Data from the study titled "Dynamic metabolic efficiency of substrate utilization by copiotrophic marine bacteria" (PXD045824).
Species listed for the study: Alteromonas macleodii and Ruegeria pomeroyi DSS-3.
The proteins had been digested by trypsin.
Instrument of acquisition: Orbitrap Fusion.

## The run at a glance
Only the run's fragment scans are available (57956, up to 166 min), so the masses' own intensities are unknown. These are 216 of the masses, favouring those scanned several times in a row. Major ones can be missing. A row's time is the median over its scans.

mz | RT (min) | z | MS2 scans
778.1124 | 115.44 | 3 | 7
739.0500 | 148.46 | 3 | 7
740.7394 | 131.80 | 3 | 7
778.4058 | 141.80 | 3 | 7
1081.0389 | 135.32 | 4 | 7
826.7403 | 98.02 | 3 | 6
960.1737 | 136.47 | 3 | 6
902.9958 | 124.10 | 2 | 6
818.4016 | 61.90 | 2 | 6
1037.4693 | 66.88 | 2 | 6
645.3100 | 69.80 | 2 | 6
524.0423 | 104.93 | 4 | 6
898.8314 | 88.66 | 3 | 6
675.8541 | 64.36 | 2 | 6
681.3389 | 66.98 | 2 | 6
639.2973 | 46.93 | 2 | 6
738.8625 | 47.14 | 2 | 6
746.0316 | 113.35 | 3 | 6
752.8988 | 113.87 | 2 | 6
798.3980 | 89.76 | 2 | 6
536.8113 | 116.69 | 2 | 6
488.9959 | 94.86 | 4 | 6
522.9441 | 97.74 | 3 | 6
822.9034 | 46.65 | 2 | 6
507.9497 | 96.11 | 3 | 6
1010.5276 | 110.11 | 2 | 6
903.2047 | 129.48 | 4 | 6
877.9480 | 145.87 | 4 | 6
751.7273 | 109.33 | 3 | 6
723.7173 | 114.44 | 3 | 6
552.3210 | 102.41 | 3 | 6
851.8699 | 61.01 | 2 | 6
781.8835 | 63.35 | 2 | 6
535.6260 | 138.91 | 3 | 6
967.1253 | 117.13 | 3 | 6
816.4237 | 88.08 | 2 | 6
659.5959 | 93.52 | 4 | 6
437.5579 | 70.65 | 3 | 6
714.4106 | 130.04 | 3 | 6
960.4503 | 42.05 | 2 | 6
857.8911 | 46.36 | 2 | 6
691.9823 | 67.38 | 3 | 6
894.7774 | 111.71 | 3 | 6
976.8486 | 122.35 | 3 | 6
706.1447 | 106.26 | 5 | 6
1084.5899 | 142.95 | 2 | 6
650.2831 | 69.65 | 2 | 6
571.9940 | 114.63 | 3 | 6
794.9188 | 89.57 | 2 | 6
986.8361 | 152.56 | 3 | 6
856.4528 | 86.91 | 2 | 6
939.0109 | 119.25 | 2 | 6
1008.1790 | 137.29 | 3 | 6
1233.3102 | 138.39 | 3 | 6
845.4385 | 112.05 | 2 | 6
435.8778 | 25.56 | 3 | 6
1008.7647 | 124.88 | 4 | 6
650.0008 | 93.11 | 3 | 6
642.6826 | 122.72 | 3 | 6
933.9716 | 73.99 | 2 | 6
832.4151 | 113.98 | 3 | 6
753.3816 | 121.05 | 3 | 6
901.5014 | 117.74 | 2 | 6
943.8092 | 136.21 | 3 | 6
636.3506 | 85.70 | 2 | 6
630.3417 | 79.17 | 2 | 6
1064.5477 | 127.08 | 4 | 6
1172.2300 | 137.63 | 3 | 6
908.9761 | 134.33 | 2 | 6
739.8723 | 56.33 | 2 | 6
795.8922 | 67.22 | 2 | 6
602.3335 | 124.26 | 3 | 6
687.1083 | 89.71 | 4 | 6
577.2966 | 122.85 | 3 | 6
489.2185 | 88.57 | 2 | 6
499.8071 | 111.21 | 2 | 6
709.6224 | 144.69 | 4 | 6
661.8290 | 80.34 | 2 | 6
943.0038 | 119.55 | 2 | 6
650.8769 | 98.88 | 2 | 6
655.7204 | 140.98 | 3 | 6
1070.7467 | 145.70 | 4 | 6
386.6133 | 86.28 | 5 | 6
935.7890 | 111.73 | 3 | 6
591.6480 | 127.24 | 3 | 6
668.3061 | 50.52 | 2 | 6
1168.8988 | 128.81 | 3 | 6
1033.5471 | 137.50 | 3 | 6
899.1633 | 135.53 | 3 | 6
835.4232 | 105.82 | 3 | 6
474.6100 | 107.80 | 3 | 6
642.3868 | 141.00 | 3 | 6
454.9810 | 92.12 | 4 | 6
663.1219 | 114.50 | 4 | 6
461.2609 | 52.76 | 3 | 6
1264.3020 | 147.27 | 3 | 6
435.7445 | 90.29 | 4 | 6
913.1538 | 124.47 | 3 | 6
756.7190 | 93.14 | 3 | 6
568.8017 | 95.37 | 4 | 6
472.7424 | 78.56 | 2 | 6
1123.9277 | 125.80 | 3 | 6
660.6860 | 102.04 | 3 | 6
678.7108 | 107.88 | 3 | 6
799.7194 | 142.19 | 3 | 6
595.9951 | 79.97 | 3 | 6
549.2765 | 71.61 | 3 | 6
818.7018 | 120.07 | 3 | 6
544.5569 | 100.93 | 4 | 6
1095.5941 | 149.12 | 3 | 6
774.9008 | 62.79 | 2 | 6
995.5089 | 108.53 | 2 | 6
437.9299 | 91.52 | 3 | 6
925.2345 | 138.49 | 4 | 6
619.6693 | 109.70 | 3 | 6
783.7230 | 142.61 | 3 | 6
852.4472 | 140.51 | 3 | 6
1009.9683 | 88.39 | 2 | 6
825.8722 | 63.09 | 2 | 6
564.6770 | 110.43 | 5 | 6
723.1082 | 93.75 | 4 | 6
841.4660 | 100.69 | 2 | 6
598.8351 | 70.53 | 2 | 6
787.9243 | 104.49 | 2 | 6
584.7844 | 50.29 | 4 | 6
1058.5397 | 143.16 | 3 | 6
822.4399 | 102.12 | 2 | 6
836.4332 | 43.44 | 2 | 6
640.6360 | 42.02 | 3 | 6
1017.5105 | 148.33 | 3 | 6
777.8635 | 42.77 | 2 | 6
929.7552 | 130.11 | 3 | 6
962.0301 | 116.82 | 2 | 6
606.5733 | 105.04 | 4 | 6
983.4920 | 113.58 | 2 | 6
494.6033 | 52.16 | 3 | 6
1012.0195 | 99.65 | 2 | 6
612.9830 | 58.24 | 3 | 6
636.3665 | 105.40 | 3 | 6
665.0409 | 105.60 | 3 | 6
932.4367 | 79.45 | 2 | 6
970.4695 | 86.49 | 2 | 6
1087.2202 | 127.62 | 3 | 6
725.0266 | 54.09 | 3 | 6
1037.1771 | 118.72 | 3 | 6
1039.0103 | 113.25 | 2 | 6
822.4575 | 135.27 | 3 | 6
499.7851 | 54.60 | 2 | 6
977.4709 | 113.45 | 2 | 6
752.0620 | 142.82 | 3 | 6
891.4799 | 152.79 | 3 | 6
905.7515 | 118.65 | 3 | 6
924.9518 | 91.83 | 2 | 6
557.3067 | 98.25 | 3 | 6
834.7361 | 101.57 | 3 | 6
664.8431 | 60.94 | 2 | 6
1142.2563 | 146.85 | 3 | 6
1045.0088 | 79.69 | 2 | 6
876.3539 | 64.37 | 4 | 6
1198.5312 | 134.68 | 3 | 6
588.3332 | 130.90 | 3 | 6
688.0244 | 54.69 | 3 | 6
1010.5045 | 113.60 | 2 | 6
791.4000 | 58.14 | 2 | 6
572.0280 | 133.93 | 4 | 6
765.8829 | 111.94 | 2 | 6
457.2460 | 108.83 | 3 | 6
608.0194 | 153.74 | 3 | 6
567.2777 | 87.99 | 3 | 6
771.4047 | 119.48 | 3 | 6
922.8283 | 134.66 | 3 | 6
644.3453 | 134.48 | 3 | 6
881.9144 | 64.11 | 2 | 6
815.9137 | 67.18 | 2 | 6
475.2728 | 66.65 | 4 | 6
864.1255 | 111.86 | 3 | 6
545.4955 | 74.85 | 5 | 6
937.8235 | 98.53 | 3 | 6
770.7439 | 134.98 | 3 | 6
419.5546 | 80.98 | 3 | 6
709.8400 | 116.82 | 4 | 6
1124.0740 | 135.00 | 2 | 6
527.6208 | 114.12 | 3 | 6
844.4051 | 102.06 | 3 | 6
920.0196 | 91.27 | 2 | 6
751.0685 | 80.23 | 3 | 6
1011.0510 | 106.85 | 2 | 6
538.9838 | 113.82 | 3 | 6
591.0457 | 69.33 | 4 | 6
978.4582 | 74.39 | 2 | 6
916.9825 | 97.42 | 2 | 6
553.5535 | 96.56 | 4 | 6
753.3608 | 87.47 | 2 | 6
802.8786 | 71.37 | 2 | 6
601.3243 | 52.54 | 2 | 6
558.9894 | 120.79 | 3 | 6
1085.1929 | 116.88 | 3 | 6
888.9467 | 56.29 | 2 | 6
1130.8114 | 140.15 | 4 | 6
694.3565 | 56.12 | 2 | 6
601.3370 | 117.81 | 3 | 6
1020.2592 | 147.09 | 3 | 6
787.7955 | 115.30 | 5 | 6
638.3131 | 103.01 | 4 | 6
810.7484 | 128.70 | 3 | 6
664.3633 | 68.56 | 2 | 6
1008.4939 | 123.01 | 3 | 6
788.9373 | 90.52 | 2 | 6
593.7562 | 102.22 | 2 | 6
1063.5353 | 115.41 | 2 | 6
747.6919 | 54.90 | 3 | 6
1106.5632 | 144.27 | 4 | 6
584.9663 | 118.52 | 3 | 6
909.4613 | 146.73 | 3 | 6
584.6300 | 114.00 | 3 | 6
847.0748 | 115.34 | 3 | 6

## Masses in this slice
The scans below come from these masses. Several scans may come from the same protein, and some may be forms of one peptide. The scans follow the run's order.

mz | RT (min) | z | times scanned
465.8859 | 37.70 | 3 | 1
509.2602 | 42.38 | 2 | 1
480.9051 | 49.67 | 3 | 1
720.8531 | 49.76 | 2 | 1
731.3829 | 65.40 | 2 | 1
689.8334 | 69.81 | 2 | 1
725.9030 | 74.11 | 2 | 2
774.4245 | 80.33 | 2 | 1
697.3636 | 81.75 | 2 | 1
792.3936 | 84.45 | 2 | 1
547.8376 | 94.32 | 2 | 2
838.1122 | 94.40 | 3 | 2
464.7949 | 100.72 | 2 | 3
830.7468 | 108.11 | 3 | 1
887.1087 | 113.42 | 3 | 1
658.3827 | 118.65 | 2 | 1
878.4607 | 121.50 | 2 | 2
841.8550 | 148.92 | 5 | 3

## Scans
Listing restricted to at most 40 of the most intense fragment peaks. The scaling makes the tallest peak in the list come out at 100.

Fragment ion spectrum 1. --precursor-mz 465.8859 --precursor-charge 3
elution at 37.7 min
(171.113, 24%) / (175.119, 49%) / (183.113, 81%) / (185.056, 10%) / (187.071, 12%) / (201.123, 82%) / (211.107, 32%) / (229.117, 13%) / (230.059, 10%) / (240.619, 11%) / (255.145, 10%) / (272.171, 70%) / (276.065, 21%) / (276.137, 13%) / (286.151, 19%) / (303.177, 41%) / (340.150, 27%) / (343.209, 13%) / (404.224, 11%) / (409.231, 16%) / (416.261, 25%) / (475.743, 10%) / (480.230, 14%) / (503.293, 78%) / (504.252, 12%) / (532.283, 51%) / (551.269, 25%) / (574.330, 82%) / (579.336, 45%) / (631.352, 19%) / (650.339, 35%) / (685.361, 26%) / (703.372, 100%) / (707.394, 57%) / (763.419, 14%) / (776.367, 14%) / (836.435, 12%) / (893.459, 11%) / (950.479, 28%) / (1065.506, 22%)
Sequence: VAC[+57.0215]DGGEGALGHPR
Probability: 99%
Fragment assignments: y1 (175.119), y2 (272.171), y3 (409.231), y5 (579.336), y7 (707.394), y8 (836.435), y9 (893.459), y10 (950.479), y10²⁺ (475.743), y11 (1065.506), b2 (171.113), y2-NH3 (255.145)
Probably co-isolated: EVEASIQR (2+, m/z 466.24): b2 (229.117), y2 (303.177), y3 (416.261), y4 (503.293), y5 (574.330), y6 (703.372)

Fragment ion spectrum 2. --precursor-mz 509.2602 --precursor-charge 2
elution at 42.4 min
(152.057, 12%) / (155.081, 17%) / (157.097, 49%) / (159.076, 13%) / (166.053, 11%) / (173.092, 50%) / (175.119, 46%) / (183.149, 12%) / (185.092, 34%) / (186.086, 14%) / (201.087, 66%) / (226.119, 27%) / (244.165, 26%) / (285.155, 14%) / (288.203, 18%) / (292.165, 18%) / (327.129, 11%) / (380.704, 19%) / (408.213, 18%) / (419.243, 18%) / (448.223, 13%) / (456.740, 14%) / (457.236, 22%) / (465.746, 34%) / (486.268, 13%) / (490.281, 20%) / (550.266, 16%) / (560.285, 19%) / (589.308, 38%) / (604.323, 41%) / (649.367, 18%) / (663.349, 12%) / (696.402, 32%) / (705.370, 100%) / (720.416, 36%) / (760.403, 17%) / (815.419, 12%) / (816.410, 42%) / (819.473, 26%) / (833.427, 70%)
Sequence: SPQTNAMLR
Probability: 99%
Fragment assignments: y1 (175.119), y2 (288.203), y3 (419.243), y4 (490.281), y5 (604.323), y6 (705.370), y7 (833.427), y8²⁺ (465.746), b2 (185.092), y7-H2O (815.419), y7-NH3 (816.410), y7-H2O²⁺ (408.213), y8-H2O²⁺ (456.740), y8-NH3²⁺ (457.236), a2 (157.097), a3 (285.155), NA internal (186.086), PQ internal (226.119)

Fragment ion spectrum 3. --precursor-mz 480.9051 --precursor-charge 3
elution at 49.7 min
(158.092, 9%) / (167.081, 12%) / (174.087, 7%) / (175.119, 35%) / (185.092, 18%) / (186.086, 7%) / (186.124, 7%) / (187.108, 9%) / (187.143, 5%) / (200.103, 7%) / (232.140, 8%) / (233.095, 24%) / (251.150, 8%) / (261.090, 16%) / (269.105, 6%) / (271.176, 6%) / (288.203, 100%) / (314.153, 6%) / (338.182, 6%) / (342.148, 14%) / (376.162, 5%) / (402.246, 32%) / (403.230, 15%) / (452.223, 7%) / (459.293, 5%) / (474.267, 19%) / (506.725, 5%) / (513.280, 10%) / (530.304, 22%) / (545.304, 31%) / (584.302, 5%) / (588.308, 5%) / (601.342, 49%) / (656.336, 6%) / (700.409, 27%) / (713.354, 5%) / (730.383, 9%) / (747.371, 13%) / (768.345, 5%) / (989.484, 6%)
Sequence: NSLHMQGQAADLR
Probability: 99%
Fragment assignments: y1 (175.119), y2 (288.203), y3 (403.230), y4 (474.267), y5 (545.304), y7 (730.383), y9 (989.484), b4 (452.223), b7 (768.345), y1-NH3 (158.092), y2-NH3 (271.176), y6-NH3 (656.336), y7-NH3 (713.354), b7-NH3²⁺ (376.162), a2 (174.087), QG internal (186.086), QA internal (200.103), LH internal (251.150), HM internal (269.105), SLH internal (338.182)

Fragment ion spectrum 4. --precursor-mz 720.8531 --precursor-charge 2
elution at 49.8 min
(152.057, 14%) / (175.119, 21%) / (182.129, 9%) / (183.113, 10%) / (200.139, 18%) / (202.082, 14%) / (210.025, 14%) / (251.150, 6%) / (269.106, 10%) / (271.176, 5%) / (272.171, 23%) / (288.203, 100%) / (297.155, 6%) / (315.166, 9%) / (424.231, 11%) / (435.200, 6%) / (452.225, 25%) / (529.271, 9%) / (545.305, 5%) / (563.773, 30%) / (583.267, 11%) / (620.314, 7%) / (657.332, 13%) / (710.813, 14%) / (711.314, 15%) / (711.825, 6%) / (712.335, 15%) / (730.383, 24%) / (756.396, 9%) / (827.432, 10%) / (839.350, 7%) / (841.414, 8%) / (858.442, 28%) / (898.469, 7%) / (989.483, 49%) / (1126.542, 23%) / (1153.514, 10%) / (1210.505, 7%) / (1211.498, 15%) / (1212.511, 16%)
The same neutral mass as scan 3, in a different charge state and at about the same time. Recurring here: scan 3's b4, y1, y2, y5, y7 and y9.
Sequence: NSLHMQGQAADLR
Probability: 99%
Fragment assignments: y1 (175.119), y2 (288.203), y5 (545.305), y7 (730.383), y8 (858.442), y9 (989.483), y10 (1126.542), y10²⁺ (563.773), y11²⁺ (620.314), b2 (202.082), b3 (315.166), b4 (452.225), b5 (583.267), b11 (1153.514), y2-NH3 (271.176), y8-NH3 (841.414), b3-H2O (297.155), b4-NH3 (435.200), a4 (424.231), prec-NH3²⁺ (712.335), LH internal (251.150), HM internal (269.106)

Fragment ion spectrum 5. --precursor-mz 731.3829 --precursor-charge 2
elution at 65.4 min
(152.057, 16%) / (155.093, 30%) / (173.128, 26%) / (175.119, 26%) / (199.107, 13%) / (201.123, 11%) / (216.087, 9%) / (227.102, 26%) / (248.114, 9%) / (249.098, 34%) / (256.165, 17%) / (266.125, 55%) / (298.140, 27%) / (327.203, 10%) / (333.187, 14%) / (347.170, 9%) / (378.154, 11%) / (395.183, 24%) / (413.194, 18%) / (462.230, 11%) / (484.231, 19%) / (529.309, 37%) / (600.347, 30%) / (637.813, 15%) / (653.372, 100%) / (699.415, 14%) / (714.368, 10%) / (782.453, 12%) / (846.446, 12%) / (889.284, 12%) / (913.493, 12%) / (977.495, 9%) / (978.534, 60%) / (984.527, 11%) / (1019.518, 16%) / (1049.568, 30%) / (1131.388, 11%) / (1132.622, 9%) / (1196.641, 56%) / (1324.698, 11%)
Sequence: HQFAPLDGPGPVAR
Probability: 90%
Fragment assignments: y1 (175.119), y7 (653.372), y10 (978.534), y11 (1049.568), y12 (1196.641), y13 (1324.698), b2 (266.125), b3 (413.194), b4 (484.231), b2-H2O (248.114), b2-NH3 (249.098), b3-H2O (395.183), QFA internal (347.170)

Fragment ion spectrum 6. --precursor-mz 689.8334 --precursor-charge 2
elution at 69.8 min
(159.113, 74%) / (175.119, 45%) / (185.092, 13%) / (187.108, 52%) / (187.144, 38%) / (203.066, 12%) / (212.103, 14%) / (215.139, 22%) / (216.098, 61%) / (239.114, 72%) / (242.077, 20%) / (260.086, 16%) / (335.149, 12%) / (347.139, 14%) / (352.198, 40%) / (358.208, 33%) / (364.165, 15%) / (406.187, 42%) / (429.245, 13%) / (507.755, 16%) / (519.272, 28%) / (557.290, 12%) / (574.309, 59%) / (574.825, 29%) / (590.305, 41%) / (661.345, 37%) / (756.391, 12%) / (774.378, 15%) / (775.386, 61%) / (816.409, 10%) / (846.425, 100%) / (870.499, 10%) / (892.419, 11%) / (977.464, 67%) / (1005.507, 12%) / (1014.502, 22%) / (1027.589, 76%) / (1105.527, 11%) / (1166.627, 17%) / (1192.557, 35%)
Sequence: SVSQMANAAIAC[+57.0215]R
Probability: 99%
Fragment assignments: y1 (175.119), y2 (335.149), y3 (406.187), y4 (519.272), y5 (590.305), y6 (661.345), y7 (775.386), y8 (846.425), y9 (977.464), y10 (1105.527), y11 (1192.557), b2 (187.108), a2 (159.113), SQ internal (216.098), SQM internal (347.139)

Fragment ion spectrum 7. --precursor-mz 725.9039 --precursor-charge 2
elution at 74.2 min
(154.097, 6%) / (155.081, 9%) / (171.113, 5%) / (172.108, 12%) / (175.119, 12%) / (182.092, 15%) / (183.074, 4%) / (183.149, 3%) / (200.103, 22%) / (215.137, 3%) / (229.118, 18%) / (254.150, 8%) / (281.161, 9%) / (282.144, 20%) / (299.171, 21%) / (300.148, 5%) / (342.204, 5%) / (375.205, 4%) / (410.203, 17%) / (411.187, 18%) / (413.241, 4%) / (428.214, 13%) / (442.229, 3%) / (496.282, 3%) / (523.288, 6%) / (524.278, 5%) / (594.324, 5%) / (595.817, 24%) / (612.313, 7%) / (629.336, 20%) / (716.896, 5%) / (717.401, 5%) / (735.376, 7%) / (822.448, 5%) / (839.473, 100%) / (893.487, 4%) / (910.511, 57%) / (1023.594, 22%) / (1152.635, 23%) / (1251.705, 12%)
Sequence: QAVEIAPLPNGSVR
Probability: 99%
Fragment assignments: y1 (175.119), y6 (629.336), y8 (839.473), y9 (910.511), y10 (1023.594), y11 (1152.635), y12 (1251.705), b2 (200.103), b3 (299.171), b4 (428.214), y6-NH3 (612.313), y8-NH3 (822.448), y9-NH3 (893.487), b2-H2O (182.092), b2-NH3 (183.074), b3-H2O (281.161), b3-NH3 (282.144), b4-H2O (410.203), b4-NH3 (411.187), b5-H2O (523.288), b6-H2O (594.324), a2 (172.108), prec-H2O²⁺ (716.896), AV internal (171.113), VE internal (229.118), VEI internal (342.204), AVEI internal (413.241), prec-H2O²⁺ 13C (717.401)

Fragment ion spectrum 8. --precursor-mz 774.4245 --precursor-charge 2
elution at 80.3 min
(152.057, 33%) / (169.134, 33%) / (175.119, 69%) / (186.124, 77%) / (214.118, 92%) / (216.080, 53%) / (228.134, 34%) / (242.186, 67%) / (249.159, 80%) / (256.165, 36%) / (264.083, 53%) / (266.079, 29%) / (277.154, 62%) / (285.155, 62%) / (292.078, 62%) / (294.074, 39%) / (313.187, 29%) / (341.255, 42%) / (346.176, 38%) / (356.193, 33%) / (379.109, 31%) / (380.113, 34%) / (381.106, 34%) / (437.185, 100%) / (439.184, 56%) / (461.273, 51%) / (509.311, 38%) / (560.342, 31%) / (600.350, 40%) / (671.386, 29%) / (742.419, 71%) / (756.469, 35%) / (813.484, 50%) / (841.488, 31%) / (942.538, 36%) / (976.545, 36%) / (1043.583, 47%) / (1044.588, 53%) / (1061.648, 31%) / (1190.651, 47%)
Sequence: NVAAFTTVAAGTPVAR selected as M+2
Probability: 99%
Fragment assignments: y1 (175.119), y6 (600.350), y7 (671.386), y8 (742.419), y9 (841.488), y10 (942.538), y11 (1043.583), y12 (1190.651), b2 (214.118), b3 (285.155), b4 (356.193), a2 (186.124), y11 13C (1044.588)

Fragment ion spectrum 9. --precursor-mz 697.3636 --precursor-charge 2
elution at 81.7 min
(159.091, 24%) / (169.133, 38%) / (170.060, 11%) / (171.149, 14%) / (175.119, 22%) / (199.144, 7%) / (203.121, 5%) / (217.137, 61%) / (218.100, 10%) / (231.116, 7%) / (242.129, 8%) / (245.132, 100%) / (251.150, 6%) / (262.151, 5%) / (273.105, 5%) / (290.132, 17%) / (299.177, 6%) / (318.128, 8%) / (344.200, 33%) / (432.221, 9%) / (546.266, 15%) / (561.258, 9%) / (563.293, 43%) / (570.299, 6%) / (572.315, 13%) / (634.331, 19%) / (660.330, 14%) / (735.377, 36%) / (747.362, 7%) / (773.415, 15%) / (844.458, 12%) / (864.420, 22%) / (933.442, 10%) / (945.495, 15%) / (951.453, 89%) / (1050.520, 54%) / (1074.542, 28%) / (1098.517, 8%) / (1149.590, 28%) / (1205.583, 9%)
Sequence: LMVVSETAPGFSR
Probability: 99%
Fragment assignments: y1 (175.119), y2 (262.151), y5 (563.293), y6 (634.331), y7 (735.377), y8 (864.420), y9 (951.453), y10 (1050.520), y11 (1149.590), b2 (245.132), b3 (344.200), y5-NH3 (546.266), y9-H2O (933.442), a2 (217.137), VV-CO internal (171.149), VV internal (199.144), MV-CO internal (203.121), MV internal (231.116), SET internal (318.128)

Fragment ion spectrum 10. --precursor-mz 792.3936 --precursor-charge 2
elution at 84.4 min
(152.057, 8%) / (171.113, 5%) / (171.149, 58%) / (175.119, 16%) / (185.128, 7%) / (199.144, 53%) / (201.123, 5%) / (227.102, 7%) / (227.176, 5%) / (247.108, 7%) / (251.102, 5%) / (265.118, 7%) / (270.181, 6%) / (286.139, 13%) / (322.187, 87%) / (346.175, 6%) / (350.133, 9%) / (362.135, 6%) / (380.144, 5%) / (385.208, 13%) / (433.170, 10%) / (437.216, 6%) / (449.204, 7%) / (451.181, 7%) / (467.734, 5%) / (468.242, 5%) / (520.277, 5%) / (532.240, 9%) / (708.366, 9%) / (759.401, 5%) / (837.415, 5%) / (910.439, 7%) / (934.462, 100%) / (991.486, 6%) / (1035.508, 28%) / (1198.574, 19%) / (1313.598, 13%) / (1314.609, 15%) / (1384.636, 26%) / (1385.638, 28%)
Sequence: VVADYTPETAVDFR selected as M+1
Probability: 90%
Fragment assignments: y1 (175.119), y2 (322.187), y3 (437.216), y6 (708.366), y7 (837.415), y8 (934.462), y8²⁺ (467.734), y9 (1035.508), y10 (1198.574), y11 (1313.598), y12 (1384.636), b2 (199.144), b3 (270.181), b4 (385.208), a2 (171.149), VA internal (171.113), PE internal (227.102), YT-H2O internal (247.108), YT internal (265.118), VAD internal (286.139), ADY internal (350.133), DYT-H2O internal (362.135), DYT internal (380.144), VADY internal (449.204), ADYT internal (451.181), y11 13C (1314.609), y12 13C (1385.638)

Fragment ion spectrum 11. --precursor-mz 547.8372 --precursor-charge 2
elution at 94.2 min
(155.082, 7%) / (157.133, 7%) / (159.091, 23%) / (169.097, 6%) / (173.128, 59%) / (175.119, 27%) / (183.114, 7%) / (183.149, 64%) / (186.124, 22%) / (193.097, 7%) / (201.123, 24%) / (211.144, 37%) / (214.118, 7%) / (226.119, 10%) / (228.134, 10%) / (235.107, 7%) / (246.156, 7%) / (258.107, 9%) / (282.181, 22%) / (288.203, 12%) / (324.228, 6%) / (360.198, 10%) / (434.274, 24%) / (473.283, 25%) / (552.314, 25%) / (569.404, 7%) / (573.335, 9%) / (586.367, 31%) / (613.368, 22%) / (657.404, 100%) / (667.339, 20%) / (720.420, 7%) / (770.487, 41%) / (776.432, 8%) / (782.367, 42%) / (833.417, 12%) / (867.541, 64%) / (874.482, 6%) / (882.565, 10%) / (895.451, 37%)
Sequence: AGVPLALLNAR
Probability: 99%
Fragment assignments: y1 (175.119), y2 (246.156), y3 (360.198), y4 (473.283), y5 (586.367), y6 (657.404), y7 (770.487), y8 (867.541), y8²⁺ (434.274), b3 (228.134), PLA internal (282.181)
Probably co-isolated: SLIDDYLTR (2+, m/z 548.29): b2 (201.123), y4 (552.314), y5 (667.339), y6 (782.367), y7 (895.451)

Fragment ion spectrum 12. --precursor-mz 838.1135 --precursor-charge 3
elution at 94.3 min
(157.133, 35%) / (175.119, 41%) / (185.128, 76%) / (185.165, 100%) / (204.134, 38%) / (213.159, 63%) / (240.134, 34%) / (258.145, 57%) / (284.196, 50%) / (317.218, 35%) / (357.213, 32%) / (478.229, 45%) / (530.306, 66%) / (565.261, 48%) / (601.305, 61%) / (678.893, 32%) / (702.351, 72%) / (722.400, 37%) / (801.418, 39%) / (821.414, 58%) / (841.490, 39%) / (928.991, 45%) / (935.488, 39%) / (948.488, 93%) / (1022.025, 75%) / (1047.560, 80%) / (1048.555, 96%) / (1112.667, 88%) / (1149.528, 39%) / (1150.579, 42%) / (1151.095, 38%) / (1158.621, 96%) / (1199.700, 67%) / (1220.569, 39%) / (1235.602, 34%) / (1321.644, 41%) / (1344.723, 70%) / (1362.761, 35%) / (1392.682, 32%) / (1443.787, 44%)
Sequence: VLSGLGEGNEIVSVGGASLKDGQAVR
Probability: 90%
Fragment assignments: y1 (175.119), y5 (530.306), y12 (1158.621), y14 (1344.723), y15 (1443.787), y15²⁺ (722.400), y19²⁺ (928.991), y21²⁺ (1022.025), b2 (213.159), b4 (357.213), a2 (185.165), LSG-H2O internal (240.134), LSG internal (258.145)
Probably co-isolated: GEKYSPSQISAVILGK (2+, m/z 838.96): y2 (204.134), y3 (317.218), b4 (478.229), b5 (565.261), y11 (1112.667), y12 (1199.700), y13 (1362.761)

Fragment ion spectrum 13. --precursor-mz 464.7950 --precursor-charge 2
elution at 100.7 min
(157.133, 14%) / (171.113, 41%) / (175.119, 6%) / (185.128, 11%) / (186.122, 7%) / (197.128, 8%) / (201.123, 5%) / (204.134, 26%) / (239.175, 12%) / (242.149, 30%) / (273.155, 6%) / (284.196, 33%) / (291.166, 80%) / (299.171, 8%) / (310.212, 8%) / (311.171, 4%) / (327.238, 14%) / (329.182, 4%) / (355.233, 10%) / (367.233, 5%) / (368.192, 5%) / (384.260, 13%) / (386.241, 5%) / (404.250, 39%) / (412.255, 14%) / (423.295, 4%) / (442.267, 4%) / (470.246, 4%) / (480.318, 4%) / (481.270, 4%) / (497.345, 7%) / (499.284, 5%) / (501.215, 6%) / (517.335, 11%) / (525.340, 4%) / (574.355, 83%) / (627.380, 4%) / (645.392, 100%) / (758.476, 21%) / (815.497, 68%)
Sequence: LGLAGLLSGK
Probability: 99%
Fragment assignments: y2 (204.134), y3 (291.166), y4 (404.250), y5 (517.335), y6 (574.355), y7 (645.392), y8 (758.476), y9 (815.497), b2 (171.113), b3 (284.196), b4 (355.233), b5 (412.255), b6 (525.340), y2-H2O (186.122), y3-H2O (273.155), y4-H2O (386.241), y7-H2O (627.380), a4 (327.238), a5 (384.260), a6 (497.345), LA-CO internal (157.133), LA internal (185.128), LS internal (201.123), GLA internal (242.149), GLAG internal (299.171)

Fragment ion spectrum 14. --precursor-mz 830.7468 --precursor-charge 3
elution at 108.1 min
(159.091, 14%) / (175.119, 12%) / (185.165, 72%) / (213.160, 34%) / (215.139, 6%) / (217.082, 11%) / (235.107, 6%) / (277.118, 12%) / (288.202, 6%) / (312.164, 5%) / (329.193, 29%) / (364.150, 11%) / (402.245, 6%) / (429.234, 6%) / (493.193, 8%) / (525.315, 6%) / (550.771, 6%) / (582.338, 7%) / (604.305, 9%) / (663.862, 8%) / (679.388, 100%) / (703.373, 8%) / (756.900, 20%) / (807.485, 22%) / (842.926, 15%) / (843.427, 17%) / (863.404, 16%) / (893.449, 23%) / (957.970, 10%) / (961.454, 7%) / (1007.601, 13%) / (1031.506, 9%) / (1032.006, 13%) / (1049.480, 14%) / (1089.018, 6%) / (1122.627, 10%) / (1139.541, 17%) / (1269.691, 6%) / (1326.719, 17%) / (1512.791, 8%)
Sequence: VITDFETGDWGFDTVKPGPVPGR
Probability: 99%
Fragment assignments: y1 (175.119), y3 (329.193), y5 (525.315), y6 (582.338), y7 (679.388), y8 (807.485), y10 (1007.601), y11 (1122.627), y12 (1269.691), y13 (1326.719), y13²⁺ (663.862), y14 (1512.791), y14²⁺ (756.900), y16²⁺ (842.926), y17²⁺ (893.449), y18²⁺ (957.970), y19²⁺ (1031.506), y20²⁺ (1089.018), y21²⁺ (1139.541), b2 (213.160), b4 (429.234), y3-NH3 (312.164), a2 (185.165), IT internal (215.139), TD internal (217.082), FE internal (277.118), TDF internal (364.150), TDFE internal (493.193), immonium W (159.091), y16²⁺ 13C (843.427), y19²⁺ 13C (1032.006)
Probably co-isolated: IRQDSTVENGLNLWC[+57.0215]VSDNLR (3+, m/z 830.41): y2 (288.202), y3 (402.245), y5 (604.305), y6 (703.373), y7 (863.404), y8 (1049.480)

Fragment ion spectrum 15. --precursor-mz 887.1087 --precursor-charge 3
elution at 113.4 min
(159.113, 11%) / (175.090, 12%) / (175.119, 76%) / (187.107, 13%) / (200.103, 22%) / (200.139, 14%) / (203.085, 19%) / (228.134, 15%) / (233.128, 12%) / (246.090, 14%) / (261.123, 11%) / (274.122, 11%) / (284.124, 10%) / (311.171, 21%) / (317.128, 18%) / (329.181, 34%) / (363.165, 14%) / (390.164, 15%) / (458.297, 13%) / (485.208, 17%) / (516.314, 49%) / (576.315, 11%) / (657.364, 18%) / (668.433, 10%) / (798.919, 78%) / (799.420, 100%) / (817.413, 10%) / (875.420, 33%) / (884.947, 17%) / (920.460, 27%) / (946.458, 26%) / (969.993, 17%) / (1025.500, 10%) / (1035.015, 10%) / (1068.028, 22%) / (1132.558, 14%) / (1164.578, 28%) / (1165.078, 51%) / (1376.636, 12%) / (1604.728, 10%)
Sequence: AFTATAVAAAPTYSM[+15.9949]AAGFLRGGGDIR
Probability: 35%
Fragment assignments: y1 (175.119), b21-NH3²⁺ (1035.015)
Probably co-isolated: MAASAADVINLDLEDSVAPSDKDSAR (3+, m/z 887.76): b2 (203.085), b3 (274.122), y8 (875.420), y9 (946.458), y11 (1132.558), y13 (1376.636)

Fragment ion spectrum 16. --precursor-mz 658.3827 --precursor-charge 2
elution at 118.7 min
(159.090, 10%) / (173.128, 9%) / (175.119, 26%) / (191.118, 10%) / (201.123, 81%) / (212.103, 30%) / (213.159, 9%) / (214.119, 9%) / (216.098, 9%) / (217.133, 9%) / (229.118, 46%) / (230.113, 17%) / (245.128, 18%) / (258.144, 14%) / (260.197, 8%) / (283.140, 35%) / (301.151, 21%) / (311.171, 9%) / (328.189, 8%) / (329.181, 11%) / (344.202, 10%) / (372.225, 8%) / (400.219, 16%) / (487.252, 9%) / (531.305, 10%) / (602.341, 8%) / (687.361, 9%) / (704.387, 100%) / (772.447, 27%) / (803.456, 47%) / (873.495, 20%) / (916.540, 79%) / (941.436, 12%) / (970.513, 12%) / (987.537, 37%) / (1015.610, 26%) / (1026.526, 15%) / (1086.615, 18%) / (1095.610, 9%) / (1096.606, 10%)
Sequence: AASAVLVPFVWR
Probability: 99%
Fragment assignments: y1 (175.119), y5 (704.387), y6 (803.456), y7 (916.540), y8 (1015.610), b3 (230.113), b4 (301.151), b5 (400.219), y5-NH3 (687.361), b3-H2O (212.103), b4-H2O (283.140), a5 (372.225), VL internal (213.159), PF-CO internal (217.133), PF internal (245.128), SAV internal (258.144), ASAV internal (329.181), immonium W (159.090)
Probably co-isolated: DIVNTLGAWVAR (2+, m/z 657.86): b2 (229.118), b3 (328.189), y4 (531.305), y5 (602.341), y7 (772.447), y8 (873.495), y9 (987.537)

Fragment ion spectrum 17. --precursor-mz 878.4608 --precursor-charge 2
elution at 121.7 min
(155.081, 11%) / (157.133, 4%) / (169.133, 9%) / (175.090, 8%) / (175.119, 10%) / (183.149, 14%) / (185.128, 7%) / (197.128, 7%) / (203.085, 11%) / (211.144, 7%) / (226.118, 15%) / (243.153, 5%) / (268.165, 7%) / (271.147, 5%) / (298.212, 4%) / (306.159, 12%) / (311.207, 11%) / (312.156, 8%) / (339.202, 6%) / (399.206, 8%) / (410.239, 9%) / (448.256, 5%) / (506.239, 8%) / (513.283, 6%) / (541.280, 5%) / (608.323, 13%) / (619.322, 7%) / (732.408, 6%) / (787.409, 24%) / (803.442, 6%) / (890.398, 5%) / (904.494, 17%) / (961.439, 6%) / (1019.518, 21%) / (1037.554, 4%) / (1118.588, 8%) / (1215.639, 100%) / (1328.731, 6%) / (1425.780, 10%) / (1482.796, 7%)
Sequence: AMAGPLPVDTALLAEMR
Probability: 99%
Fragment assignments: y1 (175.119), y2 (306.159), y4 (506.239), y5 (619.322), y6 (732.408), y7 (803.442), y8 (904.494), y9 (1019.518), y10 (1118.588), y11 (1215.639), y11²⁺ (608.323), y12 (1328.731), y13 (1425.780), y14 (1482.796), b2 (203.085), b6 (541.280), a2 (175.090), a6 (513.283), GP internal (155.081), AL-CO internal (157.133), PV-CO internal (169.133), PL-CO internal (183.149), AL internal (185.128), PV internal (197.128), PL internal (211.144), AGP internal (226.118), GPL internal (268.165), ALL internal (298.212), PVD internal (312.156), AGPL internal (339.202)

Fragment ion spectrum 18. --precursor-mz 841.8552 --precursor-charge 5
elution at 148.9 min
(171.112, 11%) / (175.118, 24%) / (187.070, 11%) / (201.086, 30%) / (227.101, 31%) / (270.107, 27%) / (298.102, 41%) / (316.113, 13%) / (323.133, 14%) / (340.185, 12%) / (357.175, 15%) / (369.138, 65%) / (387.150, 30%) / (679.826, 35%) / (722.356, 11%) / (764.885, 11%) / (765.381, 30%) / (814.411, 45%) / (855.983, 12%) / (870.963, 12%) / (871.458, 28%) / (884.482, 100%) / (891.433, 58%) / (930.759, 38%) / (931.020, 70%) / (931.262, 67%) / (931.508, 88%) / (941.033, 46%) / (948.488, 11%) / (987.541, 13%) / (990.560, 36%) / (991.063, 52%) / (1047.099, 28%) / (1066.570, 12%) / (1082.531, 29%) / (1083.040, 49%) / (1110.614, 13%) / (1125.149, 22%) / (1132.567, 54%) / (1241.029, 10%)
Sequence: no confident match

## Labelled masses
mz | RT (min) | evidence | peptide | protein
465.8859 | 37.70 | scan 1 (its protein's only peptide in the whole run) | VAC[+57.0215]DGGEGALGHPR | Zinc finger CHCC-type domain-containing protein (Q5LLS5) (rests on one peptide)
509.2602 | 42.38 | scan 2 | SPQTNAMLR | Murein endopeptidase K (Q5LS42)
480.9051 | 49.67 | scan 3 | NSLHMQGQAADLR | Murein endopeptidase K (Q5LS42)
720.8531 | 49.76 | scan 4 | NSLHMQGQAADLR | Murein endopeptidase K (Q5LS42)
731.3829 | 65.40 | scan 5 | HQFAPLDGPGPVAR | kdtA
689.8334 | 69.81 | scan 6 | SVSQMANAAIAC[+57.0215]R | Murein endopeptidase K (Q5LS42)
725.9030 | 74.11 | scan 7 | QAVEIAPLPNGSVR | Efflux transporter, RND family, MFP subunit (Q5LUY2)
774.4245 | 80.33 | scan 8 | NVAAFTTVAAGTPVAR selected as M+2 | Efflux transporter, RND family, MFP subunit (Q5LUY2)
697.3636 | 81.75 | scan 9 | LMVVSETAPGFSR | Efflux transporter, RND family, MFP subunit (Q5LUY2)
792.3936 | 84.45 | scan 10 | VVADYTPETAVDFR selected as M+1 | HEPN domain-containing protein (Q5LUK9)
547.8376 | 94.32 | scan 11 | AGVPLALLNAR | kdtA
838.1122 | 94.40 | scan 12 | VLSGLGEGNEIVSVGGASLKDGQAVR | Efflux transporter, RND family, MFP subunit (Q5LUY2)
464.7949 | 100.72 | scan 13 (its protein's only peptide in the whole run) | LGLAGLLSGK | MSP domain-containing protein (Q5LTA2) (rests on one peptide)
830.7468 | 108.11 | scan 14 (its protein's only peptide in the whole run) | VITDFETGDWGFDTVKPGPVPGR | pcaG (rests on one peptide)
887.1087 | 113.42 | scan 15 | AFTATAVAAAPTYSM[+15.9949]AAGFLRGGGDIR (only a guess) | Murein endopeptidase K (Q5LS42), if the peptide is right
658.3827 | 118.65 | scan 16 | AASAVLVPFVWR | kdtA
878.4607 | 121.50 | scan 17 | AMAGPLPVDTALLAEMR | kdtA
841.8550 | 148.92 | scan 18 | no label | -

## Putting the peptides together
- Scans 2, 3, 4 and 6: 3 peptides of Murein endopeptidase K (SPO1928, Q5LS42). These scans cover residues 130-138, 147-159 and 164-176 of its 201 residues. Scan 15 may belong here too.
- Scans 5, 11, 16 and 17: 4 peptides of 3-deoxy-D-manno-octulosonic acid transferase (kdtA, Q5LPP8). These scans cover residues 17-28, 113-126, 154-164 and 219-235 of its 432 residues.
- Scans 7, 8, 9 and 12: 4 peptides of Efflux transporter, RND family, MFP subunit (SPO0920, Q5LUY2). These scans cover residues 17-29, 148-163 and 287-326 of its 333 residues.